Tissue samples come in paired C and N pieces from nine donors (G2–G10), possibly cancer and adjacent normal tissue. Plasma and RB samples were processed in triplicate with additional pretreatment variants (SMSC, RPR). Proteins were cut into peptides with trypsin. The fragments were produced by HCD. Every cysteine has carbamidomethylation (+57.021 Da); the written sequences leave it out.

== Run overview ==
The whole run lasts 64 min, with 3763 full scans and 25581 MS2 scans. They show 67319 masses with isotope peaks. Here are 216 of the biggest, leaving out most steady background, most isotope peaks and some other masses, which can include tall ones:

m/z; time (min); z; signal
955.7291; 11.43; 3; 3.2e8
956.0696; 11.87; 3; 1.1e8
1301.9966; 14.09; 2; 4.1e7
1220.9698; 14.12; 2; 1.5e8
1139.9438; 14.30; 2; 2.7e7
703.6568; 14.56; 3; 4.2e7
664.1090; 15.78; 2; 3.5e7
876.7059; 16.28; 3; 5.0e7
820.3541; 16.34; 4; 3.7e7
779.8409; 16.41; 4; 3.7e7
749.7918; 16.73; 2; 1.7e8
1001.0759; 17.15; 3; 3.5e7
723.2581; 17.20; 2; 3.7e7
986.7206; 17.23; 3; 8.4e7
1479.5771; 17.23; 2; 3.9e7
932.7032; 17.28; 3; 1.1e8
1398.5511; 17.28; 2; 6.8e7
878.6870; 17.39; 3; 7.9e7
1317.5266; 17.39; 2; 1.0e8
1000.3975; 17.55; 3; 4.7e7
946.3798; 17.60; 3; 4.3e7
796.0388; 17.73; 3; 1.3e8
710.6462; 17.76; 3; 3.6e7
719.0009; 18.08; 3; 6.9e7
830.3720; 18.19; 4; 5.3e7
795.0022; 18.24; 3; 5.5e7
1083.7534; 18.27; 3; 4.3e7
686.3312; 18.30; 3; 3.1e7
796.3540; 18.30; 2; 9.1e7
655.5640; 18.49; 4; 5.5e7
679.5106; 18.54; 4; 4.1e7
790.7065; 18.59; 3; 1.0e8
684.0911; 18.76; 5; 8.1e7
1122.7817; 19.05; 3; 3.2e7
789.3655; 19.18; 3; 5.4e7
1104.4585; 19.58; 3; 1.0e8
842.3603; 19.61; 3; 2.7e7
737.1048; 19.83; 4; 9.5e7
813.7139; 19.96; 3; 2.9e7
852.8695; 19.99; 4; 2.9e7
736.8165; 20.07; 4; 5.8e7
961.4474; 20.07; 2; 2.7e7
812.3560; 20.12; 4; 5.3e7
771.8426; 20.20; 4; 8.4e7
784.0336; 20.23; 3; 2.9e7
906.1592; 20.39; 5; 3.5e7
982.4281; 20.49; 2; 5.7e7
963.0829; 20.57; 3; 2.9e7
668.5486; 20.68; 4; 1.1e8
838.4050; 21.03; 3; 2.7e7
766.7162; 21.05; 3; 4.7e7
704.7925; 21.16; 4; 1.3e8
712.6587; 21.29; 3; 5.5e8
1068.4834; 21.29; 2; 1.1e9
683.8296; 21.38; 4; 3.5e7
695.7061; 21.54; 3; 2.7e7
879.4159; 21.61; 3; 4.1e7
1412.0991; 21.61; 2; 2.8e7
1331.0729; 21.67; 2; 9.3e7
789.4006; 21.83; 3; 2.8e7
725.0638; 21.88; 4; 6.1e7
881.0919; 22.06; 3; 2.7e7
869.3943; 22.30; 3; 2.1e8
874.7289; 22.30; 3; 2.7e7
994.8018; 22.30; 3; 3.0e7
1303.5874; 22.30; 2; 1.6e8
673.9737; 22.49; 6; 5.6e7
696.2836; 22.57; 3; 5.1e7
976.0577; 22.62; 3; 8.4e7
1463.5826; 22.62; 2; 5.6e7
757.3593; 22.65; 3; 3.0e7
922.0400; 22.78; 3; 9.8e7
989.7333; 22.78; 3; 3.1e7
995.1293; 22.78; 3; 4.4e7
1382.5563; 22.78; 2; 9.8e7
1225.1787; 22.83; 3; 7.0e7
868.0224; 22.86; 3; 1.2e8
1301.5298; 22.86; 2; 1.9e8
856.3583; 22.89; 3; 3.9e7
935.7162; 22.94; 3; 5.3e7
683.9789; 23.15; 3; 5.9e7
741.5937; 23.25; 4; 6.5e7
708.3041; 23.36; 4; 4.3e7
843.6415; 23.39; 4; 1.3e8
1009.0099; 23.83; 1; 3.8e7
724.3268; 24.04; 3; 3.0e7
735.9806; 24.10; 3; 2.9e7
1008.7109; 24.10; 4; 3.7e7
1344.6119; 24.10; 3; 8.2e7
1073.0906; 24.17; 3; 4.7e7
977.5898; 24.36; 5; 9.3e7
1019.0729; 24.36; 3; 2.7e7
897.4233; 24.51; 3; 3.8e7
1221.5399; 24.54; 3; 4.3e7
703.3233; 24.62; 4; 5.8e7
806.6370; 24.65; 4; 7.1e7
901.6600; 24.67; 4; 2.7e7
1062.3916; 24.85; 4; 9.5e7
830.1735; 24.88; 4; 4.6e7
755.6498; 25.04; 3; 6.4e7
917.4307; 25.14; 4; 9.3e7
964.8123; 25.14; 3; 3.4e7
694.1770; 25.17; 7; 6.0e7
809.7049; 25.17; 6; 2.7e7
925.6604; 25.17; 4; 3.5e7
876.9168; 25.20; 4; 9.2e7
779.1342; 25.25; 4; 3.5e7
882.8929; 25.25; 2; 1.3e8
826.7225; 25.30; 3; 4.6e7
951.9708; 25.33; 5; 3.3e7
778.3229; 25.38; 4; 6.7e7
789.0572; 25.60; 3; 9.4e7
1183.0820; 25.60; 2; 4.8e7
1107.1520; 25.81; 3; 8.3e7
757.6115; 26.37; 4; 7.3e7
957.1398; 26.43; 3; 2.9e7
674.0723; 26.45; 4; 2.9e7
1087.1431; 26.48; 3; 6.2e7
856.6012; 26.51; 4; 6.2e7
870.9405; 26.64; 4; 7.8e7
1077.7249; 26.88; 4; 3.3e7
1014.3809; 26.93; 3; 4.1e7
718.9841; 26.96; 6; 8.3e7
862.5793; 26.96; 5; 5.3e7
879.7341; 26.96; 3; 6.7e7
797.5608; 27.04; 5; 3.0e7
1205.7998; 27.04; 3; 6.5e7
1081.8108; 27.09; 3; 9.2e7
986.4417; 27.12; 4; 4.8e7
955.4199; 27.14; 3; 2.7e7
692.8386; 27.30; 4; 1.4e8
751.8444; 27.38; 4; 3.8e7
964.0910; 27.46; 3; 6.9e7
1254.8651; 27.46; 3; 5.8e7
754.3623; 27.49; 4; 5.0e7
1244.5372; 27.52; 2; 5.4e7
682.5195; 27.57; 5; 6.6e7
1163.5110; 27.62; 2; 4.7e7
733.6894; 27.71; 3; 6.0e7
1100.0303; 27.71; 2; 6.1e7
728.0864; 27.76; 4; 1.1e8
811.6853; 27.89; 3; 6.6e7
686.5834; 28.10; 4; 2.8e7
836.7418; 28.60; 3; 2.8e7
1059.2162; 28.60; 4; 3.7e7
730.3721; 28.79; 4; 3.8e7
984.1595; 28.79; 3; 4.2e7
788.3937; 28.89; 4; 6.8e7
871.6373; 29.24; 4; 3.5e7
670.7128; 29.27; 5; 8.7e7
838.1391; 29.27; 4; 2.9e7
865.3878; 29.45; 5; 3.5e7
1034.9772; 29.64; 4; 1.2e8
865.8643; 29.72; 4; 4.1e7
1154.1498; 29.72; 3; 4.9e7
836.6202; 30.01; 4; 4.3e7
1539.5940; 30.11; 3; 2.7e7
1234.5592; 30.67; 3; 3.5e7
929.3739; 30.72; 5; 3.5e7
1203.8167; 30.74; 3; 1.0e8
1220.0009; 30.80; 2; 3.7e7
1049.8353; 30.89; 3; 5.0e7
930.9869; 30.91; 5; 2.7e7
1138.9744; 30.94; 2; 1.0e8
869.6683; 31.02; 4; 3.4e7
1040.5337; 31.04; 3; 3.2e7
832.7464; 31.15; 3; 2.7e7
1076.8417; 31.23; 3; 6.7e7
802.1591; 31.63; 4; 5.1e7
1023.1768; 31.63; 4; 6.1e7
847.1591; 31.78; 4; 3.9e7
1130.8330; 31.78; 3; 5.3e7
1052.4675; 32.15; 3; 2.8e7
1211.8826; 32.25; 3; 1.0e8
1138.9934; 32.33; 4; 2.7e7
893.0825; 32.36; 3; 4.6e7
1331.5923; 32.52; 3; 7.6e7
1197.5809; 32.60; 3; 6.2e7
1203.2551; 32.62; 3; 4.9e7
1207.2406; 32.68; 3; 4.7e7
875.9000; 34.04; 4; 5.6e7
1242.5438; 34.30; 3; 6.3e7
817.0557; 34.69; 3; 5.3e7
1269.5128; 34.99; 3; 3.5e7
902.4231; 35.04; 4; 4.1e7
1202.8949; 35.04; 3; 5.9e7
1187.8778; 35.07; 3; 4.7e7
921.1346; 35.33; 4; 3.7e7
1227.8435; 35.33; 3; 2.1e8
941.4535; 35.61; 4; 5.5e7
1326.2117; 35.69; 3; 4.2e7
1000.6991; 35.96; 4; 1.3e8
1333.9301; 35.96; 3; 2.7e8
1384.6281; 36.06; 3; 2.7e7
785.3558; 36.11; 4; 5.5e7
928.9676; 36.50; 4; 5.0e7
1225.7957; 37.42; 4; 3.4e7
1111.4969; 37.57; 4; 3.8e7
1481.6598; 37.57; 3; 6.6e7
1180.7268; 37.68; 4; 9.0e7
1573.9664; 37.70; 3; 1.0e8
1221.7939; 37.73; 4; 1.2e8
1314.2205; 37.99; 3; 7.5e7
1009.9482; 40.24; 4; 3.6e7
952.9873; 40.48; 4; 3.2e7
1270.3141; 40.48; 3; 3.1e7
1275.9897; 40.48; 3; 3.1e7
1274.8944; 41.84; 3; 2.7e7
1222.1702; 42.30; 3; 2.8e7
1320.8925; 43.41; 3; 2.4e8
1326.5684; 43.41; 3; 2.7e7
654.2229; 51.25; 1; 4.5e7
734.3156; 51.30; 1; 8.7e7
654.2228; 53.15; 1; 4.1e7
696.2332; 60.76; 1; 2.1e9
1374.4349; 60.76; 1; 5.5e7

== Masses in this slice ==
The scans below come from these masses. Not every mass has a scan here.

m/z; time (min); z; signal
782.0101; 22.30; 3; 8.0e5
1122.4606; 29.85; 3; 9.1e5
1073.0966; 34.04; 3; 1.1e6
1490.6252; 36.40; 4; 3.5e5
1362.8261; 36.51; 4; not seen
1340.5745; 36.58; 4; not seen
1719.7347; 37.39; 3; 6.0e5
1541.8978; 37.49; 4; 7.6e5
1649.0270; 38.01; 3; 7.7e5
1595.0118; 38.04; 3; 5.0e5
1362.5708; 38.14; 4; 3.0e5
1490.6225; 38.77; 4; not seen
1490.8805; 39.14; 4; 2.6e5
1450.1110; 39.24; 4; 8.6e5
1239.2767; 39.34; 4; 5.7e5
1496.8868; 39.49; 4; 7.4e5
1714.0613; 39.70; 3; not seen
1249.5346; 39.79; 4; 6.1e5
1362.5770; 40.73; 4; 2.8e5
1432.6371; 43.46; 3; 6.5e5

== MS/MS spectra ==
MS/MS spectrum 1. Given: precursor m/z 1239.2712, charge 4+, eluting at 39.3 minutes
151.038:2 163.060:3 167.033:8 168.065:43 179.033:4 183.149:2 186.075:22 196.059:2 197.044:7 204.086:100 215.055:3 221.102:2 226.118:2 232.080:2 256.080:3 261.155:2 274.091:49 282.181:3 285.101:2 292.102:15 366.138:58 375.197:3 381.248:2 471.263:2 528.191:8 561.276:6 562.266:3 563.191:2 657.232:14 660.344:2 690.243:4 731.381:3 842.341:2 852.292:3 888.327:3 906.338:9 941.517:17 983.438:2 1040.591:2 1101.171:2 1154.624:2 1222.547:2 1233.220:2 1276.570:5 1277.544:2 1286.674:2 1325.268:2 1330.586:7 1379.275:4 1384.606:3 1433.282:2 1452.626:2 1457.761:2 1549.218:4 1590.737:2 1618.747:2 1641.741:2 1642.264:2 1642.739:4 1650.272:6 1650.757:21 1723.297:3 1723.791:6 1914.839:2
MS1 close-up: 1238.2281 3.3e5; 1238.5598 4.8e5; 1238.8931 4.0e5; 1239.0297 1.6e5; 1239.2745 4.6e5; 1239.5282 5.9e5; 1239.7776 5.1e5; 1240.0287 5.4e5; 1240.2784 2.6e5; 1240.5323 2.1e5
Assignment: unknown

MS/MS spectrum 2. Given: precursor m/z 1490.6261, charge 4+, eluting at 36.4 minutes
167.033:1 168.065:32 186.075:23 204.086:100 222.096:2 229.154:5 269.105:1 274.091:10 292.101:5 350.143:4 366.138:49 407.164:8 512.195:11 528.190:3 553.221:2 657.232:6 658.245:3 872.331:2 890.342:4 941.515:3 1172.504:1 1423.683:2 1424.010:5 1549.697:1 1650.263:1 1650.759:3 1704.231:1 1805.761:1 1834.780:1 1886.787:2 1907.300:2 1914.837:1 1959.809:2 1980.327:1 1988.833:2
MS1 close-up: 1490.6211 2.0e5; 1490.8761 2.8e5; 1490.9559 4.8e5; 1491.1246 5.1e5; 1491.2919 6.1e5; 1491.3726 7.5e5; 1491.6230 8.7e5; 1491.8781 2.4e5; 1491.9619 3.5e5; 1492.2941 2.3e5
Assignment: none found

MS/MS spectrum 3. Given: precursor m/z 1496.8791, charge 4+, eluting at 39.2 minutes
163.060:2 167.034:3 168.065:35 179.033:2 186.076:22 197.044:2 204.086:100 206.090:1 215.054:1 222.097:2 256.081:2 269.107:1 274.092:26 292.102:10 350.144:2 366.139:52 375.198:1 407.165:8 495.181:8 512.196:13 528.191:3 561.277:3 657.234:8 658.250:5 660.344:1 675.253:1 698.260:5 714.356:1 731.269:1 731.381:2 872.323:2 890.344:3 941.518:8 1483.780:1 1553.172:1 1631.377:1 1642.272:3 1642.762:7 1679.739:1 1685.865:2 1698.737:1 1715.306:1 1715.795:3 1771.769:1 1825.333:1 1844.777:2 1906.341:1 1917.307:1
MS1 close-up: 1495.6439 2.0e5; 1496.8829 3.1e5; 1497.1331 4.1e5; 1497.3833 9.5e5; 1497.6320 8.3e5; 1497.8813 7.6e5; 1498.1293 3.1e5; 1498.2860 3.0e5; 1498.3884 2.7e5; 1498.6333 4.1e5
Assignment: no reliable match

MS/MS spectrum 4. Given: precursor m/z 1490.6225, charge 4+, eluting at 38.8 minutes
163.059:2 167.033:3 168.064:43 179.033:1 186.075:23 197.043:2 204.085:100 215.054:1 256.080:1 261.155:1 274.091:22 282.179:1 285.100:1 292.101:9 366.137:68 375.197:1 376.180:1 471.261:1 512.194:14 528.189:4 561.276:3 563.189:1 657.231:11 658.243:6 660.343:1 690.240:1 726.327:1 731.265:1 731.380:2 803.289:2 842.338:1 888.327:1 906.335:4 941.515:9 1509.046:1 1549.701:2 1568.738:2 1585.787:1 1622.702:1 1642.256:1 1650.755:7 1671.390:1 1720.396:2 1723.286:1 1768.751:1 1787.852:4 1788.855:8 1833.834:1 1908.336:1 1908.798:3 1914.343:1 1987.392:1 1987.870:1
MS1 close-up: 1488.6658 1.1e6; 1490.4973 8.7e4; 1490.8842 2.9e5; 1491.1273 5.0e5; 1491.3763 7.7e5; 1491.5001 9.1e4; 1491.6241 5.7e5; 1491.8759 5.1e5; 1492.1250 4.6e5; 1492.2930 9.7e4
Assignment: unidentified

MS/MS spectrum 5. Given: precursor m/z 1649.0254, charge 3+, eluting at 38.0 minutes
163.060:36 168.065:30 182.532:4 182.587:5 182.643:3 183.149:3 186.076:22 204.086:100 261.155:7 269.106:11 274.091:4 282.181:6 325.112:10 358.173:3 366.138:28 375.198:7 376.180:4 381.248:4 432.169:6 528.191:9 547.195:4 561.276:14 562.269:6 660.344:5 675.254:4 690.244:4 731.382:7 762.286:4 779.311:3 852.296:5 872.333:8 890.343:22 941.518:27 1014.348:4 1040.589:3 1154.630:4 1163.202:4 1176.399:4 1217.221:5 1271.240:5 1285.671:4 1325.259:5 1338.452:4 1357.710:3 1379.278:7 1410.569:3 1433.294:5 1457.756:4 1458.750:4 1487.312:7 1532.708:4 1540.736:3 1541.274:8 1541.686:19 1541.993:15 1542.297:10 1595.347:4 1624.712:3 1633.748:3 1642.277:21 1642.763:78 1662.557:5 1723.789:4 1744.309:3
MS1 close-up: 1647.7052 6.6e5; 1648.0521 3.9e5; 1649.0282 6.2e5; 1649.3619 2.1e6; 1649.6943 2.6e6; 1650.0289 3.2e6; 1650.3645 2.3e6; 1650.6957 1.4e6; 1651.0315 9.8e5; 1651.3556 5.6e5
Assignment: no confident match

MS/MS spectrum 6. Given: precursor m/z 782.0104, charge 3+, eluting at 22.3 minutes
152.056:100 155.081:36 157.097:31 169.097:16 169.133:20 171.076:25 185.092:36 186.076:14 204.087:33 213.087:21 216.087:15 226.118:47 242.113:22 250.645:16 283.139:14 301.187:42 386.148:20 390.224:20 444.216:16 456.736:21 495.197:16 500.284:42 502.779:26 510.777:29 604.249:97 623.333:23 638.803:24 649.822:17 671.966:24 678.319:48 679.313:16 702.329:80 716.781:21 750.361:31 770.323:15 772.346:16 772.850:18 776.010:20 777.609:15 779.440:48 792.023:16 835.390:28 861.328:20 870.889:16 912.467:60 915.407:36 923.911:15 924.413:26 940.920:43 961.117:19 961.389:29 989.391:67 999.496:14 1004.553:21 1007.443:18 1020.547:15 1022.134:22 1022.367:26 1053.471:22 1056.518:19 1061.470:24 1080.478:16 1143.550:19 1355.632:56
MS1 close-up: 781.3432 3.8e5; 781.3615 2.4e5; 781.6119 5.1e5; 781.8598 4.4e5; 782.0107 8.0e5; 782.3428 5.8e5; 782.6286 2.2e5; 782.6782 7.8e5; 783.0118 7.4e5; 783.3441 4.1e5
Assignment: RSEACPCQPDSGSPLPAEEEK (confidence 0.90)
Fragment assignments: 242.113 internal-GSP, 386.148 internal-PCQ, 444.216 b4, 456.736 y8(2+), 495.197 b8(2+), 604.249 b5, 678.319 y13(2+), 702.329 y6, 716.781 b13(2+), 776.010 prec-18(3+), 861.328 b7, 870.889 y16(2+), 912.467 y8, 961.389 a8, 989.391 b8, 999.496 y9, 1056.518 y10, 1143.550 y11, 1355.632 y13

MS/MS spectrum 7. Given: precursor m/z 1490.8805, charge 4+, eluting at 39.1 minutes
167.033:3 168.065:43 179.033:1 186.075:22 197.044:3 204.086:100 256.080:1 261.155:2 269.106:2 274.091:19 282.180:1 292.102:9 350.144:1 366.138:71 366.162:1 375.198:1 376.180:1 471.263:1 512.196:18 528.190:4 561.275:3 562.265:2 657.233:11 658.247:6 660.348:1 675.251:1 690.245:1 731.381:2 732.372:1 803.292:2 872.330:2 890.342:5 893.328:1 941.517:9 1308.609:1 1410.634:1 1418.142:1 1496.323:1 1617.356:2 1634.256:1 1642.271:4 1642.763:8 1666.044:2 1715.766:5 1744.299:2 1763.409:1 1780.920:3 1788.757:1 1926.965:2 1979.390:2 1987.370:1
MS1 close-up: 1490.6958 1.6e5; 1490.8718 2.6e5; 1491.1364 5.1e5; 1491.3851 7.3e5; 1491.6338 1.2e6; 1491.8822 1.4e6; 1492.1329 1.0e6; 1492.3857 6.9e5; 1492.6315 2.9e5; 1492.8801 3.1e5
Assignment: not identified

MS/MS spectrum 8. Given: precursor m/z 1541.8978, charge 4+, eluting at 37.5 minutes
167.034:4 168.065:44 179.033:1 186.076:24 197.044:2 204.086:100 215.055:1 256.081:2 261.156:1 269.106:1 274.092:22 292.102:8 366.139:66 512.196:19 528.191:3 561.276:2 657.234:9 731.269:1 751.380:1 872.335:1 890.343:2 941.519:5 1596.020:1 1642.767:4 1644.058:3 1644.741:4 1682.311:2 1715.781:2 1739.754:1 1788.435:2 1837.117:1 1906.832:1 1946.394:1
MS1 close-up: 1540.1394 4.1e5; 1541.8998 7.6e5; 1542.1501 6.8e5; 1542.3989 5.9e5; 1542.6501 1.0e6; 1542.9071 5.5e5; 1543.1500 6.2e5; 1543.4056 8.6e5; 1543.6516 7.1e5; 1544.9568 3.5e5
Assignment: none found

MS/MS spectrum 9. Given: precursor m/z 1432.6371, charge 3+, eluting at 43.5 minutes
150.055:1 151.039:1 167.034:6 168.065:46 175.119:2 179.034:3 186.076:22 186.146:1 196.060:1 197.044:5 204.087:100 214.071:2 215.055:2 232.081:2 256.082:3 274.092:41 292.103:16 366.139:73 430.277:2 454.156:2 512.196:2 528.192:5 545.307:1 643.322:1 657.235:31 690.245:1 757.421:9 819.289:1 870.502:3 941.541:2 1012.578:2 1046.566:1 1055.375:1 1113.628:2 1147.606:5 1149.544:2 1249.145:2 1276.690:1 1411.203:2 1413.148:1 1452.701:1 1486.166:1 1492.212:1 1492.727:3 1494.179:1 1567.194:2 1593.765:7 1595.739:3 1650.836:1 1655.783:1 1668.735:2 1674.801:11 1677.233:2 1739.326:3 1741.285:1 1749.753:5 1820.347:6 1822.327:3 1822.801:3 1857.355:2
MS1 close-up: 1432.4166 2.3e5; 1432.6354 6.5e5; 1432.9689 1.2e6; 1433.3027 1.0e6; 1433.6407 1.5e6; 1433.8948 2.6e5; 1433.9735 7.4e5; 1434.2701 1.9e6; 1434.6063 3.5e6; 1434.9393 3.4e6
Assignment: GFGVAIVGNYTAALPTEAALR plus an N-glycan near 2205 Da; its composition is open (confidence 0.90)
Fragment assignments: 168.065 oxonium HexNAc-2H2O, 175.119 y1, 186.076 oxonium HexNAc-H2O, 204.087 oxonium HexNAc, 274.092 oxonium NeuAc-H2O, 292.103 oxonium NeuAc, 366.139 oxonium HexHexNAc, 430.277 y4, 528.192 oxonium Hex2HexNAc, 545.307 b6, 657.235 oxonium HexHexNAcNeuAc, 757.421 y7, 870.502 y8, 941.541 y9, 1012.578 y10, 1113.628 y11, 1147.606 Y1(2+), 1249.145 Y2(2+), 1276.690 y12, 1411.203 Y4(2+), 1492.212 Y5(2+)

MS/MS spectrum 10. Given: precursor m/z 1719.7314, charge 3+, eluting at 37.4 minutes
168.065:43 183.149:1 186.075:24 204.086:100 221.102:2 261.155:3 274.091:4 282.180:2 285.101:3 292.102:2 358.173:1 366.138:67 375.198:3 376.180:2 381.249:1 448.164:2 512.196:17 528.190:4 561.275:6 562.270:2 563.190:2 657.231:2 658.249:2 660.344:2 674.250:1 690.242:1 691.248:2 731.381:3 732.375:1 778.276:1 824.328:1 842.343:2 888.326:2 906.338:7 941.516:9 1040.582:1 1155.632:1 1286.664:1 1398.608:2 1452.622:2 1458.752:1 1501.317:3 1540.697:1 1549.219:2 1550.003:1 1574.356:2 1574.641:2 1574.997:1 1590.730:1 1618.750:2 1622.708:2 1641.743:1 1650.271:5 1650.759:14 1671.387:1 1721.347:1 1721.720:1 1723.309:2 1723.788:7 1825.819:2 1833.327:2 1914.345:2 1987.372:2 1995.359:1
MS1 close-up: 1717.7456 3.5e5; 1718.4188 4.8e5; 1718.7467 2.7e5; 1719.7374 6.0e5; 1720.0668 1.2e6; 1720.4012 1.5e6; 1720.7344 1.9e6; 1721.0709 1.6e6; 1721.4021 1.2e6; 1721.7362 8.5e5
Assignment: unidentified

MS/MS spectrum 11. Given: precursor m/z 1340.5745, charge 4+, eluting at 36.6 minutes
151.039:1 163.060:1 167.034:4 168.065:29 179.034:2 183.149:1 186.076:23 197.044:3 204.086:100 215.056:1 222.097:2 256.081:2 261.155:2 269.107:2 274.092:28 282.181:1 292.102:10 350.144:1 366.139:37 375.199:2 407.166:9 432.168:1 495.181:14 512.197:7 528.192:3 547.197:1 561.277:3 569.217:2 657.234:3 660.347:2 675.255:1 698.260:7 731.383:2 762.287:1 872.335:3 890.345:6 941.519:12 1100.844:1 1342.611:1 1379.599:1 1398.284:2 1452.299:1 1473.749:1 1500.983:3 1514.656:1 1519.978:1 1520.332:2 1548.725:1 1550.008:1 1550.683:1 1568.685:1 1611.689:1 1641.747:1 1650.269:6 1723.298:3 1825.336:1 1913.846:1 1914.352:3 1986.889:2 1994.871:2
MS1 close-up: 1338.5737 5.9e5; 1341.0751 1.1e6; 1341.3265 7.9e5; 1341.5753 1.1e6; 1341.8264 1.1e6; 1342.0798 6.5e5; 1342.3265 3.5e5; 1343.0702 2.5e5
Assignment: MHYDQSQPPYYN[Glycan:HexNAc5Hex5Fuc1NeuAc1]VTAM[Oxidation]NVPIAVWNGGK (confidence 0.90)
Fragment assignments: 168.065 oxonium HexNAc-2H2O, 186.076 oxonium HexNAc-H2O, 204.086 oxonium HexNAc, 261.155 y3, 269.107 b2, 274.092 oxonium NeuAc-H2O, 282.181 internal-PIA, 292.102 oxonium NeuAc, 366.139 oxonium HexHexNAc, 375.199 y4, 432.168 b3, 512.197 oxonium HexHexNAcFuc, 528.192 oxonium Hex2HexNAc, 547.197 b4, 561.277 y5, 657.234 oxonium HexHexNAcNeuAc, 660.347 y6, 675.255 b5, 731.383 y7, 762.287 b6, 872.335 b7-18, 890.345 b7, 941.519 y9, 1473.749 y14, 1548.725 Y0(2+), 1650.269 Y1(2+), 1723.298 Y1+Fuc(2+), 1913.846 Y4(2+), 1914.352 Y4(2+) M+1, 1994.871 Y5(2+)

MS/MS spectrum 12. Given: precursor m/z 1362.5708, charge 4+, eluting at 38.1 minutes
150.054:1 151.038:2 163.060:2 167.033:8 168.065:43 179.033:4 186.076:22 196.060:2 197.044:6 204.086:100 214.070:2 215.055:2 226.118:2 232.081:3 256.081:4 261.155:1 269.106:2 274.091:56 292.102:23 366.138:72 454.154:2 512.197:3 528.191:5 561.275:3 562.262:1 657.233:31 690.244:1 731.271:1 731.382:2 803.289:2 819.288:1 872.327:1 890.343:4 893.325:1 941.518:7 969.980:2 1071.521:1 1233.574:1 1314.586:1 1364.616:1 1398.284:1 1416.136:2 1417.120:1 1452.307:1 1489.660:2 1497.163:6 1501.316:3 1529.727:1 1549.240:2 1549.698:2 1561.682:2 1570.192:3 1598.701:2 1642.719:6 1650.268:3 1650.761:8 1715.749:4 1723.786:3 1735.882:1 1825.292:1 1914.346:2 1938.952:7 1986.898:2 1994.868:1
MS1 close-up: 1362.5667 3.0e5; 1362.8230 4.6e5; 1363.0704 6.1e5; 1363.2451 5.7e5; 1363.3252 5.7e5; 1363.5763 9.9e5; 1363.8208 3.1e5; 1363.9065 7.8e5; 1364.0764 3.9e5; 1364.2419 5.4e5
Assignment: MHYDQSQPPYYN[Glycan:HexNAc4Hex5Fuc1NeuAc2]VTAM[Oxidation]NVPIAVWNGGK (confidence 0.90)
Fragment assignments: 168.065 oxonium HexNAc-2H2O, 186.076 oxonium HexNAc-H2O, 204.086 oxonium HexNAc, 226.118 internal-QP, 261.155 y3, 269.106 b2, 274.091 oxonium NeuAc-H2O, 292.102 oxonium NeuAc, 366.138 oxonium HexHexNAc, 512.197 oxonium HexHexNAcFuc, 528.191 oxonium Hex2HexNAc, 561.275 y5, 657.233 oxonium HexHexNAcNeuAc, 731.382 y7, 872.327 b7-18, 890.343 b7, 941.518 y9, 1650.268 Y1(2+), 1650.761 Y1(2+) M+1, 1994.868 Y5(2+)

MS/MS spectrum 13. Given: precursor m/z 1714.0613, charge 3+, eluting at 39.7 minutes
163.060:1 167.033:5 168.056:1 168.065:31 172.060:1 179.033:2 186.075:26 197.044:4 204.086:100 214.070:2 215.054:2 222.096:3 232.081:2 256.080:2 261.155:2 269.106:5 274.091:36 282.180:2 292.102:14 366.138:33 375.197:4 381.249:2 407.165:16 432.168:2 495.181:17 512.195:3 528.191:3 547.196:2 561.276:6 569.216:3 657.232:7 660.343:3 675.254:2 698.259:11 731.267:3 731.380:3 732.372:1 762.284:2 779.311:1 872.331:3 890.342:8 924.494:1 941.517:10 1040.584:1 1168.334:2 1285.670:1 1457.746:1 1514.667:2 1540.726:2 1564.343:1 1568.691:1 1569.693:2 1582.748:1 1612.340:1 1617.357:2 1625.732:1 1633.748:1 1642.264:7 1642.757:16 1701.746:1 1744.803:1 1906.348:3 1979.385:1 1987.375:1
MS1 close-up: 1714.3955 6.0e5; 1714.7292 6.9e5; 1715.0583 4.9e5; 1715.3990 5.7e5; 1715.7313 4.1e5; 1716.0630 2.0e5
Assignment: MHYDQSQPPYYN[Glycan:HexNAc4Hex5Fuc1NeuAc1]VTAMNVPIAVWNGGK (confidence 0.90)
Fragment assignments: 168.065 oxonium HexNAc-2H2O, 186.075 oxonium HexNAc-H2O, 204.086 oxonium HexNAc, 261.155 y3, 269.106 b2, 274.091 oxonium NeuAc-H2O, 282.180 internal-PIA, 292.102 oxonium NeuAc, 366.138 oxonium HexHexNAc, 375.197 y4, 381.249 internal-VPIA, 432.168 b3, 512.195 oxonium HexHexNAcFuc, 528.191 oxonium Hex2HexNAc, 547.196 b4, 561.276 y5, 657.232 oxonium HexHexNAcNeuAc, 660.343 y6, 675.254 b5, 731.380 y7, 762.284 b6, 872.331 b7-18, 890.342 b7, 924.494 y9-17, 941.517 y9, 1040.584 y10, 1285.670 y12, 1457.746 y14, 1540.726 Y0(2+), 1642.264 Y1(2+), 1642.757 Y1(2+) M+1

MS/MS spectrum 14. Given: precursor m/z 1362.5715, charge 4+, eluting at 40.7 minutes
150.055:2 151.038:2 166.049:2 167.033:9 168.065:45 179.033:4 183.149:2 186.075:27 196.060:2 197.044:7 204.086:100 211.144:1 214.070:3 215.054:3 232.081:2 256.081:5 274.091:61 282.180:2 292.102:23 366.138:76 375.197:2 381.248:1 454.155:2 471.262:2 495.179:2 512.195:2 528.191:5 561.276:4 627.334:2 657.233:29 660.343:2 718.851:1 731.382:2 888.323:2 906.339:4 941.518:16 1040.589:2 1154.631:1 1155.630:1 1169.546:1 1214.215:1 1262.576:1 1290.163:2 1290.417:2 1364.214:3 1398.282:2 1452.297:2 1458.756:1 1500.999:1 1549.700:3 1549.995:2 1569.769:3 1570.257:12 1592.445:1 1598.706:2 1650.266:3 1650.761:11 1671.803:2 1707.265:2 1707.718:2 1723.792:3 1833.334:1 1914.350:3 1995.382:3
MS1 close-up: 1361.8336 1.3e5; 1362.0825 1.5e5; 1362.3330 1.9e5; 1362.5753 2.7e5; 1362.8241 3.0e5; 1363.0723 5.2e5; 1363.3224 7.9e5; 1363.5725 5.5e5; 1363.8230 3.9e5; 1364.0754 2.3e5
Assignment: none found

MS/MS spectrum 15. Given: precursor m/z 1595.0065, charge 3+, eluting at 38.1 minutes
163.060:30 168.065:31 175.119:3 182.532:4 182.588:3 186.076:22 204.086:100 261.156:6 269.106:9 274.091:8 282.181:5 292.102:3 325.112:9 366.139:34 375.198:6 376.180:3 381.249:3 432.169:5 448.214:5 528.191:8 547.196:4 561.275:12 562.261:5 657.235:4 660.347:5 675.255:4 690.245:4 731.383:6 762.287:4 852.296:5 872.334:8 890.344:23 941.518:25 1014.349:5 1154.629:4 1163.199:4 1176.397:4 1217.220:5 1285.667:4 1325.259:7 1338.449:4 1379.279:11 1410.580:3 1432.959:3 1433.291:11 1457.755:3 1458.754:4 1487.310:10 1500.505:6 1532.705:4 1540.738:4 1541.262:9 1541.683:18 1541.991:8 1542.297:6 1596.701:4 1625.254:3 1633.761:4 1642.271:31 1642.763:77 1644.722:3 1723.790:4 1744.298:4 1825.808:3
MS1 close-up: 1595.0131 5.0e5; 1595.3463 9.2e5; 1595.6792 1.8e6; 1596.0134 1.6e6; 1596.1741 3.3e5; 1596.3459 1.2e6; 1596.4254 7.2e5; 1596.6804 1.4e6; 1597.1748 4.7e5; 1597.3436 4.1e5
Assignment: unidentified

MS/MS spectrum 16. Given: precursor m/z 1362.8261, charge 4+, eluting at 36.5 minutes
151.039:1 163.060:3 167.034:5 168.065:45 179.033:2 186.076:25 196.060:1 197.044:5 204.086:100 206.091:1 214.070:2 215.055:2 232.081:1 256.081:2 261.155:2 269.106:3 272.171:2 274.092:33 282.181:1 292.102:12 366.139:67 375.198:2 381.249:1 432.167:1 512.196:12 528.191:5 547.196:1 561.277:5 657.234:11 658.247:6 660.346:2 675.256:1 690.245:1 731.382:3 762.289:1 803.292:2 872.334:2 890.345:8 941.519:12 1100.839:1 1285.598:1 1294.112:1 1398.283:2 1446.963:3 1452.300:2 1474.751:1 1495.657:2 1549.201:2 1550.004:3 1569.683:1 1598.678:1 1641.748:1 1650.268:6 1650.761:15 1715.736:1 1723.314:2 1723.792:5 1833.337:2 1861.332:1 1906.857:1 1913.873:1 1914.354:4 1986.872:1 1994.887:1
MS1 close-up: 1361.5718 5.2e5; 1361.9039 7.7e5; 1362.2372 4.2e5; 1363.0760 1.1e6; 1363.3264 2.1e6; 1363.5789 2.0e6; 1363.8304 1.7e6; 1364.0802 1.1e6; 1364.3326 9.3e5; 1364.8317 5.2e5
Assignment: MHYDQSQPPYYN[Glycan:HexNAc4Hex5Fuc1NeuAc2]VTAM[Oxidation]NVPIAVWNGGK isolated at M+1 (confidence 0.90)
Fragment assignments: 168.065 oxonium HexNAc-2H2O, 186.076 oxonium HexNAc-H2O, 204.086 oxonium HexNAc, 261.155 y3, 269.106 b2, 274.092 oxonium NeuAc-H2O, 282.181 internal-PIA, 292.102 oxonium NeuAc, 366.139 oxonium HexHexNAc, 375.198 y4, 381.249 internal-VPIA, 432.167 b3, 512.196 oxonium HexHexNAcFuc, 528.191 oxonium Hex2HexNAc, 547.196 b4, 561.277 y5, 657.234 oxonium HexHexNAcNeuAc, 660.346 y6, 675.256 b5, 731.382 y7, 762.289 b6, 872.334 b7-18, 890.345 b7, 941.519 y9, 1650.268 Y1(2+), 1650.761 Y1(2+) M+1, 1994.887 Y5(2+)

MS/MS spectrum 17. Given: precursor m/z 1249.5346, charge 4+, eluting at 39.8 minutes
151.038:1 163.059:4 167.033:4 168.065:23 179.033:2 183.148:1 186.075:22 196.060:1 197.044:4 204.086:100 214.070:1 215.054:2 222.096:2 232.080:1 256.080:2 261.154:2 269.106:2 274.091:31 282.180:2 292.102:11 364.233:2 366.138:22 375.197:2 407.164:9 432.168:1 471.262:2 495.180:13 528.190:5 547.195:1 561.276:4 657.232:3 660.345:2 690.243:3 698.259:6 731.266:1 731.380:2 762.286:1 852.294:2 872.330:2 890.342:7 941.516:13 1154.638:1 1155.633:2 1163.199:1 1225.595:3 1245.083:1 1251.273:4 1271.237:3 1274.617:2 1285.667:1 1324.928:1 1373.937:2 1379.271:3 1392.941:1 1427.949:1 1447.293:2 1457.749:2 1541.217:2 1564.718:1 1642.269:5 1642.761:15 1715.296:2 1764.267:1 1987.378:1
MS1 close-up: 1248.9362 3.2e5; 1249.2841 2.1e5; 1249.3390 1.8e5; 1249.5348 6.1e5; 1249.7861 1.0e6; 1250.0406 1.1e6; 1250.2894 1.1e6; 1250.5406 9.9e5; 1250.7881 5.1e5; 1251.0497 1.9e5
Assignment: MHYDQSQPPYYNVTAMNVPIAVWNGGK, glycosylated (about 1915 Da of glycan, composition uncertain) (confidence 0.90)
Fragment assignments: 168.065 oxonium HexNAc-2H2O, 186.075 oxonium HexNAc-H2O, 204.086 oxonium HexNAc, 261.154 y3, 269.106 b2, 282.180 internal-PIA, 366.138 oxonium HexHexNAc, 375.197 y4, 432.168 b3, 471.262 y9(2+), 528.190 oxonium Hex2HexNAc, 547.195 b4, 561.276 y5, 660.345 y6, 731.380 y7, 762.286 b6, 872.330 b7-18, 890.342 b7, 941.516 y9, 1285.667 y12, 1324.928 Y5(3+), 1457.749 y14, 1642.269 Y1(2+), 1642.761 Y1(2+) M+1, 1715.296 Y1+Fuc(2+)

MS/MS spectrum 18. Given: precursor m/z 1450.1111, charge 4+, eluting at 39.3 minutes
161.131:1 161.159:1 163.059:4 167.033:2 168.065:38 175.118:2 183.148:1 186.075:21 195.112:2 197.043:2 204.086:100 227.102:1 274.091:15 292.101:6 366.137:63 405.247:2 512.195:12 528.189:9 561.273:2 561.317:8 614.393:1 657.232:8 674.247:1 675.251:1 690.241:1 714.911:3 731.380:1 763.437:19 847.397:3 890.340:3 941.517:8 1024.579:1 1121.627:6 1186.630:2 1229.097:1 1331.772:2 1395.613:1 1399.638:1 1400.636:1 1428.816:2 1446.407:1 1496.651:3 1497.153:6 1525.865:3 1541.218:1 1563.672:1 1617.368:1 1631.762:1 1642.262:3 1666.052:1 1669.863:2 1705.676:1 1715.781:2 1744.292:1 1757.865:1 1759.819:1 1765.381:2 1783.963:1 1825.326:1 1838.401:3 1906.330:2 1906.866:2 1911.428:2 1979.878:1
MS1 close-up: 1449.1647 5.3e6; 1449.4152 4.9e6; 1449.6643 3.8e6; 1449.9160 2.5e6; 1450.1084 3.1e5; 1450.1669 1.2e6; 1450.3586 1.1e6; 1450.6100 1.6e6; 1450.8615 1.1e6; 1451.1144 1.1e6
Assignment: not identified

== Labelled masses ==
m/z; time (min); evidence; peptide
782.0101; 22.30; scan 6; RSEACPCQPDSGSPLPAEEEK
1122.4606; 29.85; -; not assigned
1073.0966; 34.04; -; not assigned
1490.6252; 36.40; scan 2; not assigned
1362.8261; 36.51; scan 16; MHYDQSQPPYYN[Glycan:HexNAc4Hex5Fuc1NeuAc2]VTAM[Oxidation]NVPIAVWNGGK isolated at M+1
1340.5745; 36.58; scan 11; MHYDQSQPPYYN[Glycan:HexNAc5Hex5Fuc1NeuAc1]VTAM[Oxidation]NVPIAVWNGGK
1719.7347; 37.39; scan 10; not assigned
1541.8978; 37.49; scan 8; not assigned
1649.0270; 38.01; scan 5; not assigned
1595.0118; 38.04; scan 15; not assigned
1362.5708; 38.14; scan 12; MHYDQSQPPYYN[Glycan:HexNAc4Hex5Fuc1NeuAc2]VTAM[Oxidation]NVPIAVWNGGK
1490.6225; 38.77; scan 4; not assigned
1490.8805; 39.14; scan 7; not assigned
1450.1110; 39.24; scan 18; not assigned
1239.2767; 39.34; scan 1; not assigned
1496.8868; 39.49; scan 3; not assigned
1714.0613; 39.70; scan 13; MHYDQSQPPYYN[Glycan:HexNAc4Hex5Fuc1NeuAc1]VTAMNVPIAVWNGGK
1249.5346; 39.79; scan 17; MHYDQSQPPYYNVTAMNVPIAVWNGGK plus an N-glycan near 1915 Da; its composition is open
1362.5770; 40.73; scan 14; not assigned
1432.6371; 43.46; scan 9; GFGVAIVGNYTAALPTEAALR with an N-glycan of about 2205 Da, composition not settled